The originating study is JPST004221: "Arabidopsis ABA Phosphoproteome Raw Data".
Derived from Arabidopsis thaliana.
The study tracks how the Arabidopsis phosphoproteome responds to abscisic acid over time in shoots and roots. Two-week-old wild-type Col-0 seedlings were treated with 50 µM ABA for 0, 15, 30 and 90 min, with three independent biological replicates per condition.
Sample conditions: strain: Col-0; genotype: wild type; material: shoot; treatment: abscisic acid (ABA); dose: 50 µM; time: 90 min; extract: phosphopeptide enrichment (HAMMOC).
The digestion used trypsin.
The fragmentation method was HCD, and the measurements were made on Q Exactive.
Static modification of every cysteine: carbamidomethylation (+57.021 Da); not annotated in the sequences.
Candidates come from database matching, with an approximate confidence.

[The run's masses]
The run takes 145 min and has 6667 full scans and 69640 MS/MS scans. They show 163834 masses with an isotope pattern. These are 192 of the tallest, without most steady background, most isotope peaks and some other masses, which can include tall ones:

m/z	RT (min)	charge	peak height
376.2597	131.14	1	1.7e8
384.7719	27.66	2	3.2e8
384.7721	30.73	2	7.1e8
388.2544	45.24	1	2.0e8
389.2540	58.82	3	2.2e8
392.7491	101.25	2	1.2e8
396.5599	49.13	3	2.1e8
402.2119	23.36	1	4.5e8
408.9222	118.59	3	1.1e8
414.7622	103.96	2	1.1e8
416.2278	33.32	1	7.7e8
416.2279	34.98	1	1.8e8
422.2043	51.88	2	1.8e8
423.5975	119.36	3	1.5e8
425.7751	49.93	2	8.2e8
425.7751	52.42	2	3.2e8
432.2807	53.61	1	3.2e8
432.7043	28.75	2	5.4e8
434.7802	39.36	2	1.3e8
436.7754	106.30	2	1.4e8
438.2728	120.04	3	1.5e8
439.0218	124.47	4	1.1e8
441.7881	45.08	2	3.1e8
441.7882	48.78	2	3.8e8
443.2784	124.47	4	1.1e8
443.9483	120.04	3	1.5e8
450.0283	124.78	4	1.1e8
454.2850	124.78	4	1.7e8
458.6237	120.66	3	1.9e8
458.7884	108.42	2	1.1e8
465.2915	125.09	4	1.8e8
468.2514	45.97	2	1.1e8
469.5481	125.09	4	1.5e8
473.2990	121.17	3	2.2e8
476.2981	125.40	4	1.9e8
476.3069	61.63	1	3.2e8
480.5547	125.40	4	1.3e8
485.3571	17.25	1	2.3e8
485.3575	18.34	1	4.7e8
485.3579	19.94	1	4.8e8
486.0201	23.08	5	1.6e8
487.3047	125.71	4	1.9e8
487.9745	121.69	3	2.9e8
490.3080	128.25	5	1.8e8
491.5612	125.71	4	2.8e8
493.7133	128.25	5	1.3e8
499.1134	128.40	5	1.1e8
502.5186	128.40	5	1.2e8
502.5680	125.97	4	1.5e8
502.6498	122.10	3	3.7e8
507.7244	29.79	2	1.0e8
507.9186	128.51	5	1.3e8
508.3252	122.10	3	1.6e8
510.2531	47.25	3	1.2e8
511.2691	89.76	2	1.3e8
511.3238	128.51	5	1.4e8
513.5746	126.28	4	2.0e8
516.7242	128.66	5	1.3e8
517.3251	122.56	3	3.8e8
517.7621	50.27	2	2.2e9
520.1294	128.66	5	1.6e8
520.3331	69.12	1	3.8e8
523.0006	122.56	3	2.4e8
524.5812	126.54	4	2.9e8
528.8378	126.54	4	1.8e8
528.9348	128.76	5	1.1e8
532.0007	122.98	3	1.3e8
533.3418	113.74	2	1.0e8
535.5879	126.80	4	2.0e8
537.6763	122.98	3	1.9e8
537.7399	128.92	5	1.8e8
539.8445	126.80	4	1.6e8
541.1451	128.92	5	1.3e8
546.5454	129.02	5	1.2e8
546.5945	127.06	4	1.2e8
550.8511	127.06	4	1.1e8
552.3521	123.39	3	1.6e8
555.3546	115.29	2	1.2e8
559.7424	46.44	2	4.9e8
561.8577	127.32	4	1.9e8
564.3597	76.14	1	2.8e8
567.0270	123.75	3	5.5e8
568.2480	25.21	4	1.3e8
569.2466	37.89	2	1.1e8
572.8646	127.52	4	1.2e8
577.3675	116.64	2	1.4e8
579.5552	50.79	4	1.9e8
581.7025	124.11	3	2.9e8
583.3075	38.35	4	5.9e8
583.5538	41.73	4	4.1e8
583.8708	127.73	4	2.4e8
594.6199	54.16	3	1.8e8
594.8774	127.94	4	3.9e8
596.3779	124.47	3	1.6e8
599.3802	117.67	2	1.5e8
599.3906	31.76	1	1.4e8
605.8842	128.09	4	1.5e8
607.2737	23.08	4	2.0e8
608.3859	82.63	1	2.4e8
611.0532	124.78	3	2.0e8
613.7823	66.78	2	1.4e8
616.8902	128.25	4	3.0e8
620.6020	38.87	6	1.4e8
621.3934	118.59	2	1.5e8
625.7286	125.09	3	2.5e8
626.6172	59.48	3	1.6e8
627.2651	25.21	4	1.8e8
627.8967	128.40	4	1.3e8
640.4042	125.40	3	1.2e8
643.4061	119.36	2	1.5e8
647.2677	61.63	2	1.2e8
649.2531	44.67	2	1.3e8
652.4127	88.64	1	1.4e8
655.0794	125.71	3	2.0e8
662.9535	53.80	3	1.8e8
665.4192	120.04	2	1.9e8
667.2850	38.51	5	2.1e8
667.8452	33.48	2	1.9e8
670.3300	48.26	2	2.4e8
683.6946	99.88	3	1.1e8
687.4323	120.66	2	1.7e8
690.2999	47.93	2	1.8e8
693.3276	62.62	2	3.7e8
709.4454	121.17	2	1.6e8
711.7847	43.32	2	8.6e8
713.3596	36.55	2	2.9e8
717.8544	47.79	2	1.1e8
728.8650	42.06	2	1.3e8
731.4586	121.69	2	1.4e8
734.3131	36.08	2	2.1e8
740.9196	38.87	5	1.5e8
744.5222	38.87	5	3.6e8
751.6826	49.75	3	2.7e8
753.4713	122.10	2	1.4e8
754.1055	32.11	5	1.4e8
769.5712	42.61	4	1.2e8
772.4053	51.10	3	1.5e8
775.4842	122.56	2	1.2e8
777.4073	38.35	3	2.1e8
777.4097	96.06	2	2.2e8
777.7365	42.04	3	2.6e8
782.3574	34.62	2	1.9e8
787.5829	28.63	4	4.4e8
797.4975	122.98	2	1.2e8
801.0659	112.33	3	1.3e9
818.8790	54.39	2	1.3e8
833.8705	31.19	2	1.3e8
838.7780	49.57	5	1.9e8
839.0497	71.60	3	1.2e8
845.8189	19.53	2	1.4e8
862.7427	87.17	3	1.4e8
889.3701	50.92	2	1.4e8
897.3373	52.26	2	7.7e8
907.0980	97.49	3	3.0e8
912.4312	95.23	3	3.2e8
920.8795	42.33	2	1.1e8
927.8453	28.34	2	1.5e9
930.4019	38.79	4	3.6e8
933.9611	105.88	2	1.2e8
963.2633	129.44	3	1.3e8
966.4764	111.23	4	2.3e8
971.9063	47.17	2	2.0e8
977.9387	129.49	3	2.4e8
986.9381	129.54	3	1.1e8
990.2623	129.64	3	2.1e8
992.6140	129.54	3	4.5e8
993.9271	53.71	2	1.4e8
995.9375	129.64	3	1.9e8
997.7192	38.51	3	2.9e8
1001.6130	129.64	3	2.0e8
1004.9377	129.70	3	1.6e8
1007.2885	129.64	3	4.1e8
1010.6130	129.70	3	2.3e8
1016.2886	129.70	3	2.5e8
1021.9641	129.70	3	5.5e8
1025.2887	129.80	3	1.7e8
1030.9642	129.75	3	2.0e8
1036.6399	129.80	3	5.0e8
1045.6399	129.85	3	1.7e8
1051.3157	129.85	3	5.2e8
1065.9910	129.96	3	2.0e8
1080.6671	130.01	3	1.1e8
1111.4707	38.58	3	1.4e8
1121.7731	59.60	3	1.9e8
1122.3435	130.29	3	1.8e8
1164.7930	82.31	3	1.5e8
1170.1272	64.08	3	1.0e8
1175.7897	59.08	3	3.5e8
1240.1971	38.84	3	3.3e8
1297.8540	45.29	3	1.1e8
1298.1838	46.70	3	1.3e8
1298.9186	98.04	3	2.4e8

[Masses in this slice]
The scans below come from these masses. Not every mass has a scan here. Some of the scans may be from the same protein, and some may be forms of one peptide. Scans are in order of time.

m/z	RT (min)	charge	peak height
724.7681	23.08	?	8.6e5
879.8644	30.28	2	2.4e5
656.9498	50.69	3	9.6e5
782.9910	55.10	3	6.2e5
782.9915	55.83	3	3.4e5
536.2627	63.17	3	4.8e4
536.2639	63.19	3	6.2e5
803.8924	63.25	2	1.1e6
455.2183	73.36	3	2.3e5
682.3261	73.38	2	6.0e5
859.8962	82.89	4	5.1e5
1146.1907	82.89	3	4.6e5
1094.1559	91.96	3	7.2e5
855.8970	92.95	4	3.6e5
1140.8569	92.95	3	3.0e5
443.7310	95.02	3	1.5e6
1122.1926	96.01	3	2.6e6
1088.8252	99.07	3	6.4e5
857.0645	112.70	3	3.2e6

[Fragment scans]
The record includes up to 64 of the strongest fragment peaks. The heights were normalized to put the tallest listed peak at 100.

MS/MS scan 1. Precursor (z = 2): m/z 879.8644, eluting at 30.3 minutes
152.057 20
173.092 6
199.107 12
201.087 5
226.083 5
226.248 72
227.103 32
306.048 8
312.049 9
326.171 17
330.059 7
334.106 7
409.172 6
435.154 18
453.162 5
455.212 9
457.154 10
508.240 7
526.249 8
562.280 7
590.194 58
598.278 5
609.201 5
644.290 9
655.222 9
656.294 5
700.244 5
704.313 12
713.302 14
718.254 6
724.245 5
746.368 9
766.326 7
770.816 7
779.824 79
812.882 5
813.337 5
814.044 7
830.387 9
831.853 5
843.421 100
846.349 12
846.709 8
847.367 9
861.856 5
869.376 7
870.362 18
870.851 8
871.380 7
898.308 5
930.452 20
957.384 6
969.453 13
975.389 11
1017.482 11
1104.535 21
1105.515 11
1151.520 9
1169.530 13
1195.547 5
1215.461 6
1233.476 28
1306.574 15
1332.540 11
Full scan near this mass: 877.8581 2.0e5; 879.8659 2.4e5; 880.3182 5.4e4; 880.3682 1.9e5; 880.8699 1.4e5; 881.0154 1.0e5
Ion assignments: nothing assigned
Putative peptide: no peptide assigned

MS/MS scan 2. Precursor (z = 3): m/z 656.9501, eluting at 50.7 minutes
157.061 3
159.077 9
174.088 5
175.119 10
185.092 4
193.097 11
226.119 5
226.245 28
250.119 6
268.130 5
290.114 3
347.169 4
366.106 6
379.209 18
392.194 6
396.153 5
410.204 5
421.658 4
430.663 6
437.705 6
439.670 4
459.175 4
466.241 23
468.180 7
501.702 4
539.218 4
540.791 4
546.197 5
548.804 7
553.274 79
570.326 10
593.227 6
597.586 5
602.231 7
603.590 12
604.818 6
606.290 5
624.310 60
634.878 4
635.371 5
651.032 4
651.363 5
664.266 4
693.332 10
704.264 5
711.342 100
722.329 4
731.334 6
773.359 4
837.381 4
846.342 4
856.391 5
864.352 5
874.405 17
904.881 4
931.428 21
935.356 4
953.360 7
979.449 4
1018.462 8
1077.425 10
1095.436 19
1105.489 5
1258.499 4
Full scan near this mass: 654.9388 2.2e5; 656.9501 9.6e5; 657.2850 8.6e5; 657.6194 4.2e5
Ion assignments: 711.342 y7 | 553.274 y5 | 624.310 y6 | 466.241 y4 | 931.428 y9 | 1095.436 b12 | 379.209 y3 | 874.405 y8 | 1077.425 b12-H2O | 693.332 y7-H2O | 175.119 y1 | 159.077 TG internal | 1018.462 y10 | 731.334 y15²⁺ | 437.705 y8²⁺ | 366.106 PST[Phospho] internal | 864.352 b9 | 856.391 y8-H2O | 1105.489 y11 | 410.204 b5-H3PO4 | 722.329 y15-H2O²⁺ | 846.342 b9-H2O | 1258.499 b13 | 347.169 y7-H2O²⁺ | 185.092 PS internal | 904.881 y18-H2O²⁺
Putative peptide: AAPST[Phospho]PTGTSSGYSASSGFR
Certainty: low
Other candidates: AAPS[Phospho]TPTGTSSGYSASSGFR (very low); AAPSTPT[Phospho]GTSSGYSASSGFR (very low)
The peaks do not settle the modification site.

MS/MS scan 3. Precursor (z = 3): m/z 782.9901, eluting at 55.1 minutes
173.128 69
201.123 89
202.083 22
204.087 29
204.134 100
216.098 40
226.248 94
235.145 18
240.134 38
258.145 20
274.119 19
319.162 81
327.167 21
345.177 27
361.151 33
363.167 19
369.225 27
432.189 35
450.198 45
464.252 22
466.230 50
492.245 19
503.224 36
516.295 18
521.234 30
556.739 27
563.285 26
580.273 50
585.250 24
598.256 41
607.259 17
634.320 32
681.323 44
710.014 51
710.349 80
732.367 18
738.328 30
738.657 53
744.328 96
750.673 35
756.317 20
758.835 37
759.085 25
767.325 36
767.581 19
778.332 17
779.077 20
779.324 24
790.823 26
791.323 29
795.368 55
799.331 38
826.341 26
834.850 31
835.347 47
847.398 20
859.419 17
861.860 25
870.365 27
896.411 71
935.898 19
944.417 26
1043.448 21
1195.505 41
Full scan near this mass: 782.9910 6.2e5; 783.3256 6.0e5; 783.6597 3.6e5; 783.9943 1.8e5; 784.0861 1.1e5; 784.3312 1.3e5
Ion assignments: 204.134 y2 | 201.123 b2 | 319.162 y3 | 896.411 y8 | 173.128 a2 | 795.368 y7 | 466.230 y4 | 580.273 y5 | 681.323 y6 | 240.134 b3-H2O | 634.320 b7 | 345.177 b4 | 556.739 y10-H3PO4²⁺ | 563.285 b6 | 464.252 a5 | 1043.448 y9 | 327.167 b4-H2O | 258.145 b3 | 363.167 TNF internal | 492.245 b5 | 607.259 y11-H3PO4²⁺ | 778.332 y7-NH3
Putative peptide: ISGSFAASNSNTS[Phospho]M[Oxidation]TNTNFDGK
Certainty: high
Other candidates: ISGSFAASNSNT[Phospho]SM[Oxidation]TNTNFDGK (very low)
The peaks do not settle the modification site.

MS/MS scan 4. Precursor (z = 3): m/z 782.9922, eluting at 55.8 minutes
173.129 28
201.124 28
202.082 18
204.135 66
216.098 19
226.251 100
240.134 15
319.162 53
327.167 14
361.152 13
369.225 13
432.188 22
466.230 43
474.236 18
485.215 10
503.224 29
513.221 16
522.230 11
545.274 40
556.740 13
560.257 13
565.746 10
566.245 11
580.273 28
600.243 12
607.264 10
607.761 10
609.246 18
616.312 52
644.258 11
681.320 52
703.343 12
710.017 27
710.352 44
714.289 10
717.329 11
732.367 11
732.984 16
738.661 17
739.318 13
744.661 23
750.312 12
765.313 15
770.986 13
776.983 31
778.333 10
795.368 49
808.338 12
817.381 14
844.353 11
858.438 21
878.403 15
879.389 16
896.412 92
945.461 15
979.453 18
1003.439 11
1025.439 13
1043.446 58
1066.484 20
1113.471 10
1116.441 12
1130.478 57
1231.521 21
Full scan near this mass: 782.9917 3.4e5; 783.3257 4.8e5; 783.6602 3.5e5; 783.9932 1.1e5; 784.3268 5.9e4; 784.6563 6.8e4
Same precursor as scan 3. A modification may sit on another residue here, which would move the fragments between the two sites. Shared peaks include scan 3's y2, y3, y4, y5, y6, y7, y8 and y9.
Ion assignments: 896.412 y8 | 204.135 y2 | 1043.446 y9 | 1130.478 y10 | 319.162 y3 | 681.320 y6 | 616.312 b7-H3PO4 | 795.368 y7 | 466.230 y4 | 545.274 b6-H3PO4 | 776.983 precursor-H2O³⁺ | 173.129 a2 | 580.273 y5 | 201.124 b2 | 1231.521 y11 | 1066.484 y10-CH4SO | 216.098 NT internal | 202.082 SN internal | 979.453 y9-CH4SO | 474.236 b5-H3PO4 | 879.389 y8-NH3 | 513.221 y9-H2O²⁺ | 765.313 y14-NH3²⁺ | 240.134 b3-H2O | 878.403 y8-H2O | 327.167 b4-H3PO4 | 817.381 b9-H3PO4 | 556.740 y10-H2O²⁺ | 1025.439 y9-H2O | 1116.441 b11 | 808.338 y15-H2O²⁺ | 703.343 b8-H3PO4 | 844.353 y16-NH3²⁺ | 522.230 y9²⁺ | 566.245 y10²⁺ iso1 | 778.333 y7-NH3 | 565.746 y10²⁺ | 607.761 y11-NH3²⁺ | 607.264 y11-H2O²⁺ | 714.289 b7
Putative peptide: ISGS[Phospho]FAASNSNTSM[Oxidation]TNTNFDGK
Certainty: high
Other candidates: IS[Phospho]GSFAASNSNTSM[Oxidation]TNTNFDGK (very low)
The peaks do not settle the modification site.

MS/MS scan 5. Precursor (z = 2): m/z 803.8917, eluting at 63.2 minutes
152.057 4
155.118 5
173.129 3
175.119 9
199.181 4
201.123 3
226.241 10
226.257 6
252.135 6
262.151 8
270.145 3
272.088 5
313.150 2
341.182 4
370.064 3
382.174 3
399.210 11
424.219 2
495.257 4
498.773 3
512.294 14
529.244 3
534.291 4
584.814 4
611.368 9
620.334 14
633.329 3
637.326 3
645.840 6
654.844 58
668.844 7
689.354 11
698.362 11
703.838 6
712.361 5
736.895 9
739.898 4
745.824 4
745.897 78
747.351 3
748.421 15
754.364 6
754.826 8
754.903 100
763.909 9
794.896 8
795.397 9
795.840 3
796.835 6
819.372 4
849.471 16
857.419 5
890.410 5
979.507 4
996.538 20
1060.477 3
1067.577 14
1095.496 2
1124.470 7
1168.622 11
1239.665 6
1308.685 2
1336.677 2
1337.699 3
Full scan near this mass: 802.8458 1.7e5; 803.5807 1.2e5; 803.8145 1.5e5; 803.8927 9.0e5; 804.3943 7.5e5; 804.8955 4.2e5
Ion assignments: 754.903 precursor-H3PO4²⁺ | 654.844 y12-H3PO4²⁺ | 996.538 y8 | 849.471 y7 | 748.421 y6 | 512.294 y4 | 620.334 y11²⁺ | 1067.577 y9 | 399.210 y3 | 698.362 y13-H3PO4²⁺ | 1168.622 y10 | 175.119 y1 | 611.368 y5 | 262.151 y2 | 703.838 y12²⁺ | 1239.665 y11 | 584.814 y10²⁺ | 534.291 y9²⁺ | 341.182 b4-H3PO4 | 979.507 y8-NH3 | 201.123 b2 | 747.351 y13²⁺ | 270.145 b3-H3PO4 | 498.773 y8²⁺ | 173.129 a2 | 1095.496 b10 | 1308.685 y12-H3PO4
Putative peptide: ISS[Phospho]ATAFTHVLHSR
Certainty: very high

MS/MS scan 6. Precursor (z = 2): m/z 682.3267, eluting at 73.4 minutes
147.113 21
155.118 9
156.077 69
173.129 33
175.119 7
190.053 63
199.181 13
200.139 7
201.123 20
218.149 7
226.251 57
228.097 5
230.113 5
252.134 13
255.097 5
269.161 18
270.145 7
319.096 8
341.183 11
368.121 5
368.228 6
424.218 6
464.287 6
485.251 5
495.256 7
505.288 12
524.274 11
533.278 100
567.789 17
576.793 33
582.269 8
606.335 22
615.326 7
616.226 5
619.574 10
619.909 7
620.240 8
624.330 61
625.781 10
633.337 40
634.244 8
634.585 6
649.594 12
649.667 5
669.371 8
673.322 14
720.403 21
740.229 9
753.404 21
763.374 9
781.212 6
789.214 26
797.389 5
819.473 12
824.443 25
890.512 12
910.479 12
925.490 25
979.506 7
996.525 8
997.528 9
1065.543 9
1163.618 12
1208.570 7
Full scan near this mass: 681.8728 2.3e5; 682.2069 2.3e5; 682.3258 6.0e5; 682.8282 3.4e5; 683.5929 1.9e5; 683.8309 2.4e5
Relative to scan 5, the neutral mass is about 243.13 Da lighter. Shared peaks include that scan's b2. Shifted by that mass: that scan's y3 to 156.077 (y1 here), y4 to 269.161 (y2 here), y5 to 368.228 (y3 here), y6 to 505.288 (y4 here), y7 to 606.335 (y5 here).
Ion assignments: 533.278 y10-H3PO4²⁺ | 156.077 y1 | 633.337 precursor-H3PO4²⁺ | 576.793 y11-H3PO4²⁺ | 173.129 a2 | 925.490 y8 | 824.443 y7 | 606.335 y5 | 753.404 y6 | 201.123 b2 | 269.161 y2 | 673.322 precursor-H2O²⁺ | 505.288 y4 | 341.183 b4-H3PO4 | 625.781 y11²⁺ | 1065.543 y10-H3PO4 | 997.528 y9 iso1 | 996.525 y9 | 582.269 y10²⁺ | 1208.570 b11 | 270.145 b3-H3PO4 | 368.228 y3 | 368.121 b3 | 485.251 FTHV internal
Putative peptide: ISS[Phospho]ATAFTHVLH
Certainty: very high

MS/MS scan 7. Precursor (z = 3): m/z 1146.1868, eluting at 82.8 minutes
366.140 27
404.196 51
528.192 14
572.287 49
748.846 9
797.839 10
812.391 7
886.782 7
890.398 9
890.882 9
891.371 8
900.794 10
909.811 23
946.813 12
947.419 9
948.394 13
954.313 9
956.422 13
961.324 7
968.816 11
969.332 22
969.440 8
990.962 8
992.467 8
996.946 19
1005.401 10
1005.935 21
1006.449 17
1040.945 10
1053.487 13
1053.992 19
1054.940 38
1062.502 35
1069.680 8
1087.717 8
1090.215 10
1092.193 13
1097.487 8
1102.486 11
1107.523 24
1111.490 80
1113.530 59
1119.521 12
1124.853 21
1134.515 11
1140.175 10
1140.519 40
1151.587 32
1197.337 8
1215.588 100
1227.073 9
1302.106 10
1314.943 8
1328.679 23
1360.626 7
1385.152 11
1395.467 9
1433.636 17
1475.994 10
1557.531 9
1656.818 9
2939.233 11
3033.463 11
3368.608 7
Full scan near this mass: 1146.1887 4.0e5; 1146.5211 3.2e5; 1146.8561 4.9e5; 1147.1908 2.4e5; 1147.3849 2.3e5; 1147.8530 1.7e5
Ion assignments: 1215.588 y11 | 1111.490 b21²⁺ | 1113.530 precursor-H3PO4³⁺ | 404.196 y3 | 572.287 y5 | 1140.519 precursor-NH3³⁺ | 1054.940 b20²⁺ | 1062.502 b21-H3PO4²⁺ | 1151.587 y11-CH4SO | 1328.679 y12 | 1124.853 precursor-CH4SO³⁺ | 956.422 b19-H3PO4²⁺ | 948.394 b18²⁺ | 1102.486 b21-H2O²⁺ | 1140.175 precursor-H2O³⁺ | 797.839 b16²⁺ | 1005.401 b19²⁺ | 890.882 b17²⁺ | 748.846 b16-H3PO4²⁺ | 1227.073 y23-NH3²⁺ | 1656.818 y15
Putative peptide: RAPGGS[Phospho]PTYSTGSSAHWDNVIPM[Oxidation]GTLQPAPCK
Certainty: low
Other candidates: RAPGGSPTYS[Phospho]TGSSAHWDNVIPM[Oxidation]GTLQPAPCK (very low); RAPGGSPT[Phospho]YSTGSSAHWDNVIPM[Oxidation]GTLQPAPCK (very low); RAPGGSPTYSTGSS[Phospho]AHWDNVIPM[Oxidation]GTLQPAPCK (very low)
The peaks do not settle the modification site.

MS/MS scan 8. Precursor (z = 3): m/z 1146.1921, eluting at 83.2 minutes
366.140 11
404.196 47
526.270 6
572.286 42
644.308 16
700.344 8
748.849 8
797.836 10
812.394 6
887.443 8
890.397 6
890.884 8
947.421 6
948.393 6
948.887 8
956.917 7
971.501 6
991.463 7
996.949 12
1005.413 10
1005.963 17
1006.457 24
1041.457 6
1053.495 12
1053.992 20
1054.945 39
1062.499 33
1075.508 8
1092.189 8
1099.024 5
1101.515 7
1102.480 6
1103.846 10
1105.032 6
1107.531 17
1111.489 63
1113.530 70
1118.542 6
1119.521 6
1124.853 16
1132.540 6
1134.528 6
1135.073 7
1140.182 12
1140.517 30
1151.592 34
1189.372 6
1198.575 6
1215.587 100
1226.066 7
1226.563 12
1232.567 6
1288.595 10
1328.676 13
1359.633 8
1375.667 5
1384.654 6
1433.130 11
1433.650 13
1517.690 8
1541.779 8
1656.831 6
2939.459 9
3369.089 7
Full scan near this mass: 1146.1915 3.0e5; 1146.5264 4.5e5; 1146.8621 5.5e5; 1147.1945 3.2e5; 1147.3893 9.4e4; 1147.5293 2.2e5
Ion assignments: 1215.587 y11 | 1113.530 precursor-H3PO4³⁺ | 1111.489 b21²⁺ | 404.196 y3 | 572.286 y5 | 1054.945 b20²⁺ | 1151.592 y11-CH4SO | 1062.499 b21-H3PO4²⁺ | 1140.517 precursor-NH3³⁺ | 1006.457 b20-H3PO4²⁺ iso1 | 1005.963 b20-H3PO4²⁺ | 644.308 PM[Oxidation]GTLQ internal | 1124.853 precursor-CH4SO³⁺ | 1328.676 y12 | 1226.563 y23-H3PO4²⁺ | 1140.182 precursor-H2O³⁺ | 1433.130 b27²⁺ | 1005.413 b19²⁺ | 1288.595 b14-H3PO4 | 797.836 b16²⁺ | 1541.779 y14 | 1359.633 b15-H3PO4 | 887.443 b9 | 948.887 b18²⁺ iso1 | 700.344 y6 | 890.884 b17²⁺ | 748.849 b16-H3PO4²⁺ | 1075.508 b11 | 1101.515 y10-NH3 | 1102.480 b21-H2O²⁺ | 1132.540 b12 | 526.270 b6 | 1198.575 y11-NH3 | 948.393 b18²⁺ | 1118.542 y10 | 971.501 y9 | 1656.831 y15
Putative peptide: RAPGGSPTYSTGSS[Phospho]AHWDNVIPM[Oxidation]GTLQPAPCK
Certainty: low
Other candidates: RAPGGSPTYSTGS[Phospho]SAHWDNVIPM[Oxidation]GTLQPAPCK (low)
The peaks do not settle the modification site.

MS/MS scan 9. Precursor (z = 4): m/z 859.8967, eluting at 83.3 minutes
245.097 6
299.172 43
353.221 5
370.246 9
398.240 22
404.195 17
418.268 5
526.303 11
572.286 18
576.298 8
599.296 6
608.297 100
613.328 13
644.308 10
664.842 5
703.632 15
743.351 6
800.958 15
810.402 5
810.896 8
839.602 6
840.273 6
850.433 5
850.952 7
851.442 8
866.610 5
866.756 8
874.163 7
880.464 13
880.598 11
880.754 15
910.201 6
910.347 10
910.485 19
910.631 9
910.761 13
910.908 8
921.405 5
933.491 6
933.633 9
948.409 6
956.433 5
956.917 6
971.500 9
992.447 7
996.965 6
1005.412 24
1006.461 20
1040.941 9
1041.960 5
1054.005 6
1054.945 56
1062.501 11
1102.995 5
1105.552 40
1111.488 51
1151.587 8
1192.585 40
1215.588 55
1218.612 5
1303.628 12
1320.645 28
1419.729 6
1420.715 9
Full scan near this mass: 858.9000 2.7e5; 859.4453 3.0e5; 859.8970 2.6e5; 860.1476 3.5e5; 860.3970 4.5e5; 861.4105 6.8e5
Ion assignments: 608.297 y11²⁺ | 1054.945 b20²⁺ | 1215.588 y11 | 1111.488 b21²⁺ | 1005.412 b19²⁺ | 572.286 y5 | 404.195 y3 | 703.632 b20³⁺ | 1062.501 b21-H3PO4²⁺ | 644.308 PM[Oxidation]GTLQ internal | 971.500 y9 | 1151.587 y11-CH4SO | 576.298 y11-CH4SO²⁺ | 599.296 y11-H2O²⁺ | 245.097 PM[Oxidation] internal | 664.842 y12²⁺
Putative peptide: RAPGGS[Phospho]PTYSTGSSAHWDNVIPM[Oxidation]GTLQPAPCK
Certainty: very low
Other candidates: RAPGGSPTY[Phospho]STGSSAHWDNVIPM[Oxidation]GTLQPAPCK (very low); RAPGGSPTYS[Phospho]TGSSAHWDNVIPM[Oxidation]GTLQPAPCK (very low)
The peaks do not settle the modification site.
Probable co-eluting peptide: LNAVQSPFQDAESIAK, 2+, precursor 859.45. Ions: 299.172 b3 | 398.240 b4 | 418.268 y4 | 613.328 b6 | 1105.552 y10 | 1192.585 y11 | 1320.645 y12

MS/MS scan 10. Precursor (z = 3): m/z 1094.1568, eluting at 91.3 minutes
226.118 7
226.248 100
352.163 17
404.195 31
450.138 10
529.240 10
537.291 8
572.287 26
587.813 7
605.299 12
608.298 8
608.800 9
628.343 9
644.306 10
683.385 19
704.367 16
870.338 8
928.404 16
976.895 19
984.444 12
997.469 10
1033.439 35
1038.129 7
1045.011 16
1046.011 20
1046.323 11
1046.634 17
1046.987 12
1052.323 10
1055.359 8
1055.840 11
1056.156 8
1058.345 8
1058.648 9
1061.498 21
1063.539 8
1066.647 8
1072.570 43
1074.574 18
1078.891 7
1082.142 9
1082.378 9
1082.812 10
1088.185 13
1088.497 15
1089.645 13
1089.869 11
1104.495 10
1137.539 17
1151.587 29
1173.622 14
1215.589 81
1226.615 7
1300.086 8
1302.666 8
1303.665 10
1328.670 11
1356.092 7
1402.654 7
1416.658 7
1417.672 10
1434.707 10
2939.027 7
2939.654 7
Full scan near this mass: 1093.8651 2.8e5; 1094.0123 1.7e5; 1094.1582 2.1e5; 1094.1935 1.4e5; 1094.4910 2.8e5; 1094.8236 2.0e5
Ion assignments: 1215.589 y11 | 1033.439 b20²⁺ | 404.195 y3 | 1151.587 y11-CH4SO | 572.287 y5 | 1061.498 precursor-H3PO4³⁺ | 976.895 b19²⁺ | 352.163 b5-H3PO4 | 984.444 b20-H3PO4²⁺ | 1328.670 y12 | 450.138 b5 | 644.306 PM[Oxidation]GTLQ internal | 608.800 y11²⁺ iso1 | 608.298 y11²⁺ | 870.338 b17²⁺ | 1038.129 y29³⁺ | 226.118 b3
Putative peptide: APGGS[Phospho]PTYSTGSSAHWDNVIPM[Oxidation]GTLQPAPCK
Certainty: low

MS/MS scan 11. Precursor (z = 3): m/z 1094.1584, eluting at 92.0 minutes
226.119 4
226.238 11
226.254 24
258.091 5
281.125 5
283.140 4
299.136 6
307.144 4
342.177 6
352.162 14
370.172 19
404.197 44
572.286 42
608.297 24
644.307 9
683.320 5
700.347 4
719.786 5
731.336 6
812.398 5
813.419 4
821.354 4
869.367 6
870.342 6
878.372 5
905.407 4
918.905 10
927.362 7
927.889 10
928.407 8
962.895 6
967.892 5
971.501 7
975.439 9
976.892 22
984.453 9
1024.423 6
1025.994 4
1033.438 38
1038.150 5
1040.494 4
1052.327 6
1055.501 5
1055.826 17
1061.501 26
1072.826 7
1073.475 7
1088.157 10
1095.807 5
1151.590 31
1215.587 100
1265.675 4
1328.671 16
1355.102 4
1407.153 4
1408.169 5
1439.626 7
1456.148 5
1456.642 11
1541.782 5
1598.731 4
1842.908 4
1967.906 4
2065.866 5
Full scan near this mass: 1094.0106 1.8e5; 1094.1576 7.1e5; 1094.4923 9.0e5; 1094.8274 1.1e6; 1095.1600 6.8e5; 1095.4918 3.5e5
Ion assignments: 1215.587 y11 | 404.197 y3 | 572.286 y5 | 1033.438 b20²⁺ | 1151.590 y11-CH4SO | 1061.501 precursor-H3PO4³⁺ | 608.297 y11²⁺ | 976.892 b19²⁺ | 370.172 b5 | 1328.671 y12 | 352.162 b5-H2O | 1456.642 y26²⁺ iso1 | 1088.157 precursor-H2O³⁺ | 644.307 PM[Oxidation]GTLQ internal | 984.453 b20-H3PO4²⁺ | 1072.826 precursor-CH4SO³⁺ | 927.362 b18²⁺ | 971.501 y9 | 299.136 PGGS internal | 870.342 b17²⁺ | 1024.423 b20-H2O²⁺ | 731.336 b8 | 342.177 a5 | 967.892 b19-H2O²⁺ | 683.320 y6-NH3 | 2065.866 b20 | 719.786 b15²⁺ | 878.372 b18-H3PO4²⁺ | 258.091 PC internal | 1456.148 y26²⁺ | 1541.782 y14 | 226.119 b3 | 283.140 b4 | 307.144 y2 | 700.347 y6 | 1967.906 b20-H3PO4 | 1025.994 y18²⁺ | 1407.153 y26-H3PO4²⁺ | 821.354 b17-H3PO4²⁺
Putative peptide: APGGSPTYS[Phospho]TGSSAHWDNVIPM[Oxidation]GTLQPAPCK
Certainty: very low
Other candidates: APGGSPTYSTGSS[Phospho]AHWDNVIPM[Oxidation]GTLQPAPCK (very low); APGGSPTYSTGS[Phospho]SAHWDNVIPM[Oxidation]GTLQPAPCK (very low); APGGSPTYST[Phospho]GSSAHWDNVIPM[Oxidation]GTLQPAPCK (very low)
The peaks do not settle the modification site.

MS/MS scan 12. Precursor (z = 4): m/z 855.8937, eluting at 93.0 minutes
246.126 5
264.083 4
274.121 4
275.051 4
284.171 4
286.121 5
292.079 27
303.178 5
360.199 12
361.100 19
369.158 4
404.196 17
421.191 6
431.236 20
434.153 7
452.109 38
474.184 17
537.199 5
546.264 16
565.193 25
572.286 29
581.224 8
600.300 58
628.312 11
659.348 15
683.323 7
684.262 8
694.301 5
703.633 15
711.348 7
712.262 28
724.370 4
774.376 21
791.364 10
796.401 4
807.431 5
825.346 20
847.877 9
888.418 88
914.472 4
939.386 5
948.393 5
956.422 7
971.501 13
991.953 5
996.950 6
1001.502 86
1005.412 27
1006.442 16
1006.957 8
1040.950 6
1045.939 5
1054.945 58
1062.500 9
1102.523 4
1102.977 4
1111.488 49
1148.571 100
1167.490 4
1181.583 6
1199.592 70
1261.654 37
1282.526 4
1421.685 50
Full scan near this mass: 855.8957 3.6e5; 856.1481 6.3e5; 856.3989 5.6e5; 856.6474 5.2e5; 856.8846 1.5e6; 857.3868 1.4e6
Ion assignments: 1199.592 y11 | 600.300 y11²⁺ | 1054.945 b20²⁺ | 1111.488 b21²⁺ | 572.286 y5 | 1005.412 b19²⁺ | 404.196 y3 | 703.633 b20³⁺ | 971.501 y9 | 628.312 PMGTLQ internal | 1062.500 b21-H3PO4²⁺ | 683.323 y6-NH3 | 956.422 b19-H3PO4²⁺ | 1181.583 y11-H2O | 948.393 b18²⁺ | 939.386 b18-H2O²⁺ | 1045.939 b20-H2O²⁺ | 286.121 PMG internal | 796.401 y7-NH3 | 914.472 y8 | 1102.977 b21-NH3²⁺ | 724.370 b8
Putative peptide: RAPGGSPTYS[Phospho]TGSSAHWDNVIPMGTLQPAPCK
Certainty: very low
Other candidates: RAPGGSPTY[Phospho]STGSSAHWDNVIPMGTLQPAPCK (very low); RAPGGSPTYSTGS[Phospho]SAHWDNVIPMGTLQPAPCK (very low); RAPGGSPTYSTGSS[Phospho]AHWDNVIPMGTLQPAPCK (very low)
The peaks do not settle the modification site.
Probable co-eluting peptide: MCCLFINDLDAGAGR, 2+, precursor 856.88. Ions: 292.079 b2 | 303.178 y3 | 360.199 y4 | 431.236 y5 | 452.109 b3 | 546.264 y6 | 565.193 b4 | 659.348 y7 | 712.262 b5 | 774.376 y8 | 825.346 b6 | 888.418 y9 | 1001.502 y10 | 1148.571 y11 | 1261.654 y12 | 1282.526 b10 | 1421.685 y13

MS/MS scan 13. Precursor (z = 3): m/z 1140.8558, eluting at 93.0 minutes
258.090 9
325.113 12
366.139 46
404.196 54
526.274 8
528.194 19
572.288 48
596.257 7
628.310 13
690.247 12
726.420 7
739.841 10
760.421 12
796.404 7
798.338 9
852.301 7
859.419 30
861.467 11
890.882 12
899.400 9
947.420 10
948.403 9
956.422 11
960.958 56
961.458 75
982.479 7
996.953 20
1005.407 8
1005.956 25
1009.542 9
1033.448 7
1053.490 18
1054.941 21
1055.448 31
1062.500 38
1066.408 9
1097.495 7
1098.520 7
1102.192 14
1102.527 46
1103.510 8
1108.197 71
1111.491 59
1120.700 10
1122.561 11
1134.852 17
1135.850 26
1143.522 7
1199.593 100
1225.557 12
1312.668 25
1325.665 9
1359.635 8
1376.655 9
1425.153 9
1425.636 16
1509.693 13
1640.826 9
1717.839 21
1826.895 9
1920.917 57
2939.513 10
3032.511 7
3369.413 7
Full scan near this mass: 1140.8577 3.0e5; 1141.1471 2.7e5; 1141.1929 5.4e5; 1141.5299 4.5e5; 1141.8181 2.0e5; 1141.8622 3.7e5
Ion assignments: 1199.593 y11 | 1108.197 precursor-H3PO4³⁺ | 1111.491 b21²⁺ | 404.196 y3 | 572.288 y5 | 1102.527 y10 | 1062.500 b21-H3PO4²⁺ | 1055.448 b20²⁺ iso1 | 1005.956 b20-H3PO4²⁺ | 1312.668 y12 | 1054.941 b20²⁺ | 1134.852 precursor-H2O³⁺ | 628.310 PMGTLQ internal | 1225.557 b23²⁺ | 890.882 b17²⁺ | 956.422 b19-H3PO4²⁺ | 1425.153 b27²⁺ | 948.403 b18²⁺ | 1826.895 y16 | 1640.826 y15 | 899.400 b18-H3PO4²⁺ | 258.090 PC internal | 526.274 b6 | 1359.635 b15-H3PO4 | 1005.407 b19²⁺ | 982.479 y17²⁺ | 796.404 y7-NH3
Putative peptide: RAPGGSPTYS[Phospho]TGSSAHWDNVIPMGTLQPAPCK
Certainty: very low
Other candidates: RAPGGSPT[Phospho]YSTGSSAHWDNVIPMGTLQPAPCK (very low); RAPGGSPTYSTGS[Phospho]SAHWDNVIPMGTLQPAPCK (very low); RAPGGSPTYST[Phospho]GSSAHWDNVIPMGTLQPAPCK (very low)
The peaks do not settle the modification site.

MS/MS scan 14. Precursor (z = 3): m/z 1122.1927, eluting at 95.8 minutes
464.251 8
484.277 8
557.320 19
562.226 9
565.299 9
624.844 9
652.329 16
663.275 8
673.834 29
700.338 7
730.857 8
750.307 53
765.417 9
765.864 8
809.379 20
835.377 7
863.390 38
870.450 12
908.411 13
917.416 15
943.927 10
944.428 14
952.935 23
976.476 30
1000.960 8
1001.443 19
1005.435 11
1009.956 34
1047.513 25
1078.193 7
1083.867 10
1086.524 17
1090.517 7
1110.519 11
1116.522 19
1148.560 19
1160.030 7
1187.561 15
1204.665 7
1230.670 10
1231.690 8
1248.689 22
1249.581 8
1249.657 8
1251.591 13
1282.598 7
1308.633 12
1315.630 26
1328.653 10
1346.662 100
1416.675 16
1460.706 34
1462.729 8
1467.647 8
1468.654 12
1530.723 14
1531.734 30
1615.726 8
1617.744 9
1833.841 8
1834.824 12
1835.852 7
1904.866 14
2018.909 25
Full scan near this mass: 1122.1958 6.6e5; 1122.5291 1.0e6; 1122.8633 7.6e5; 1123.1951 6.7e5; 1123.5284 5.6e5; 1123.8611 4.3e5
Ion assignments: 1346.662 y12 | 750.307 y6 | 863.390 y7 | 1009.956 b18²⁺ | 1460.706 y13 | 1531.734 y14 | 976.476 y8 | 673.834 y12²⁺ | 1315.630 b11 | 1047.513 y9 | 2018.909 b18 | 952.935 b17²⁺ | 1248.689 y12-H3PO4 | 809.379 b14²⁺ | 1148.560 y10 | 557.320 b4 | 1001.443 b18-NH3²⁺ | 1116.522 precursor-NH3³⁺ | 1086.524 b9 | 1416.675 b12 | 652.329 y6-H3PO4 | 917.416 b16²⁺ | 1187.561 b10 | 944.428 b17-NH3²⁺ | 1904.866 b17 | 1530.723 b13 | 908.411 b16-H2O²⁺ | 1251.591 b23²⁺ | 870.450 b7 | 943.927 b17-H2O²⁺ | 1328.653 y12-H2O | 765.417 y7-H3PO4 | 562.226 y4 | 1617.744 b14 | 565.299 y5-H3PO4 | 624.844 y12-H3PO4²⁺ | 765.864 b13²⁺ | 730.857 y13²⁺ | 464.251 y4-H3PO4 | 663.275 y5 | 1833.841 b16 | 1000.960 b18-H2O²⁺ | 484.277 PTTAL internal
Putative peptide: IWTRPSESETQTNSSEANPTTALLSTS[Phospho]FTK
Certainty: low
Other candidates: IWTRPSESETQTNSSEANPTTALLSTSFT[Phospho]K (very low)
The peaks do not settle the modification site.

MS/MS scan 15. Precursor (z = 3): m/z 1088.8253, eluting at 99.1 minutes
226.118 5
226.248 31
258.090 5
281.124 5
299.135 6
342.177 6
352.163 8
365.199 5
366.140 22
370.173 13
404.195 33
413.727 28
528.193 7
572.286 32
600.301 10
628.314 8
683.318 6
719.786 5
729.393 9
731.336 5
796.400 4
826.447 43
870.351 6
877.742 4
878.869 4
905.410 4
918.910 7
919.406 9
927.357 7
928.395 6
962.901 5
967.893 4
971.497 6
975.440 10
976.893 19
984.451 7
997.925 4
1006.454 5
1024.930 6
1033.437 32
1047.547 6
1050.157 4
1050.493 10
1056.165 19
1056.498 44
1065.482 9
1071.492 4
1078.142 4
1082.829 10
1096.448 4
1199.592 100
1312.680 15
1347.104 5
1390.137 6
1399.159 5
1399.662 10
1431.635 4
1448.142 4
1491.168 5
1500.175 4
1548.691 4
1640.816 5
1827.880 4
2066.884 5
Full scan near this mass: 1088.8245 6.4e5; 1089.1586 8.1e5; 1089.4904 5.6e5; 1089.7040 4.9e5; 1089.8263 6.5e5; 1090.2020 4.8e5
Ion assignments: 1199.592 y11 | 1056.498 precursor-H3PO4³⁺ iso1 | 404.195 y3 | 1033.437 b20²⁺ | 572.286 y5 | 976.893 b19²⁺ | 1056.165 precursor-H3PO4³⁺ | 1312.680 y12 | 370.173 b5 | 1082.829 precursor-H2O³⁺ | 600.301 y11²⁺ | 1399.662 y26-H3PO4²⁺ iso1 | 919.406 b10 | 352.163 b5-H2O | 628.314 PMGTLQ internal | 927.357 b18²⁺ | 984.451 b20-H3PO4²⁺ | 299.135 PGGS internal | 342.177 a5 | 683.318 y6-NH3 | 1024.930 b20-NH3²⁺ | 971.497 y9 | 731.336 b8 | 1399.159 y26-H3PO4²⁺ | 719.786 b15²⁺ | 258.090 PC internal | 1640.816 y15 | 226.118 b3 | 796.400 y7-NH3 | 1448.142 y26²⁺ | 1548.691 y29²⁺ | 967.893 b19-H2O²⁺
Putative peptide: APGGSPTYSTGSS[Phospho]AHWDNVIPMGTLQPAPCK
Certainty: very low
Other candidates: APGGSPTYSTGS[Phospho]SAHWDNVIPMGTLQPAPCK (very low); APGGSPTYS[Phospho]TGSSAHWDNVIPMGTLQPAPCK (very low); APGGSPTYST[Phospho]GSSAHWDNVIPMGTLQPAPCK (very low)
The peaks do not settle the modification site.

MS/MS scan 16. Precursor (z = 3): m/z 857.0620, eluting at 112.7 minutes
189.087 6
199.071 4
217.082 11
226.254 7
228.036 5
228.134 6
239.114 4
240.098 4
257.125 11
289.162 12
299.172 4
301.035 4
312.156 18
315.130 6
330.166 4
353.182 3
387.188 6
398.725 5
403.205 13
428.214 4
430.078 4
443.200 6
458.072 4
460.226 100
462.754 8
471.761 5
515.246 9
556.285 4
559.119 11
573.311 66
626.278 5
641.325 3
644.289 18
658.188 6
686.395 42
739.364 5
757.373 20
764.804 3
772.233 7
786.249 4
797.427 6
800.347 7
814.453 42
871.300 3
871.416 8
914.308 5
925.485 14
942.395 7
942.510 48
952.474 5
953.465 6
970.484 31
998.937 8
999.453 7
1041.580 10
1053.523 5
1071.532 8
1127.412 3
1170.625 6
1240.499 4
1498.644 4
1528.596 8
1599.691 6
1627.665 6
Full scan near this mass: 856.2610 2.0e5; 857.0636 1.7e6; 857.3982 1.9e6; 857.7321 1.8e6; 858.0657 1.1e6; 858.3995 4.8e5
Ion assignments: nothing assigned
Putative peptide: no peptide assigned

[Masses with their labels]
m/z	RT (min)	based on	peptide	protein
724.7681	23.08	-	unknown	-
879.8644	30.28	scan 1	unknown	-
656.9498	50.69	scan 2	AAPST[Phospho]PTGTSSGYSASSGFR (site uncertain)	Transducin/WD40 repeat-like superfamily protein (F4JAE0)
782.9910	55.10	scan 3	ISGSFAASNSNTS[Phospho]M[Oxidation]TNTNFDGK (site uncertain)	Transducin/WD40 repeat-like superfamily protein (F4JAE0)
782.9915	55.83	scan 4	ISGS[Phospho]FAASNSNTSM[Oxidation]TNTNFDGK (site uncertain)	Transducin/WD40 repeat-like superfamily protein (F4JAE0)
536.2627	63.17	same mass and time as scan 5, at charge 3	ISS[Phospho]ATAFTHVLHSR	UP3
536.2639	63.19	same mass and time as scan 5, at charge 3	ISS[Phospho]ATAFTHVLHSR	UP3
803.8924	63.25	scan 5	ISS[Phospho]ATAFTHVLHSR	UP3
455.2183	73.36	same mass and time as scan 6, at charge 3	ISS[Phospho]ATAFTHVLH	UP3
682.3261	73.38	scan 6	ISS[Phospho]ATAFTHVLH	UP3
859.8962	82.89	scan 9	RAPGGS[Phospho]PTYSTGSSAHWDNVIPM[Oxidation]GTLQPAPCK (only a guess)	Transducin/WD40 repeat-like superfamily protein (F4JAE0), if the peptide is right
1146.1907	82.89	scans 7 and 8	RAPGGSPTYSTGSS[Phospho]AHWDNVIPM[Oxidation]GTLQPAPCK (site uncertain)	Transducin/WD40 repeat-like superfamily protein (F4JAE0)
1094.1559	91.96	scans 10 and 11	APGGS[Phospho]PTYSTGSSAHWDNVIPM[Oxidation]GTLQPAPCK (uncertain)	Transducin/WD40 repeat-like superfamily protein (F4JAE0), if the peptide is right
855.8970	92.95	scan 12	RAPGGSPTYS[Phospho]TGSSAHWDNVIPMGTLQPAPCK (only a guess)	Transducin/WD40 repeat-like superfamily protein (F4JAE0), if the peptide is right
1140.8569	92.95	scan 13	RAPGGSPTYS[Phospho]TGSSAHWDNVIPMGTLQPAPCK (only a guess)	Transducin/WD40 repeat-like superfamily protein (F4JAE0), if the peptide is right
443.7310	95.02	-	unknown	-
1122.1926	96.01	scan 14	IWTRPSESETQTNSSEANPTTALLSTS[Phospho]FTK (site uncertain)	Transducin/WD40 repeat-like superfamily protein (F4JAE0)
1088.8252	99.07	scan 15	APGGSPTYSTGSS[Phospho]AHWDNVIPMGTLQPAPCK (site uncertain)	Transducin/WD40 repeat-like superfamily protein (F4JAE0)
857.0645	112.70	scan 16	unknown	-

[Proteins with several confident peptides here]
- Scans 2, 3, 4, 8, 11, 14 and 15: 5 peptides of Transducin/WD40 repeat-like superfamily protein (At3g53390, F4JAE0). These scans cover residues 71-90, 124-145, 440-471 and 511-540 of its 558 residues. Scans 7, 9, 10, 12 and 13 may belong here too.
- Scans 5 and 6: 2 peptides of Stress-response A/B barrel domain-containing protein UP3 (UP3, Q9SIP1). These scans cover residues 93-106 of its 263 residues.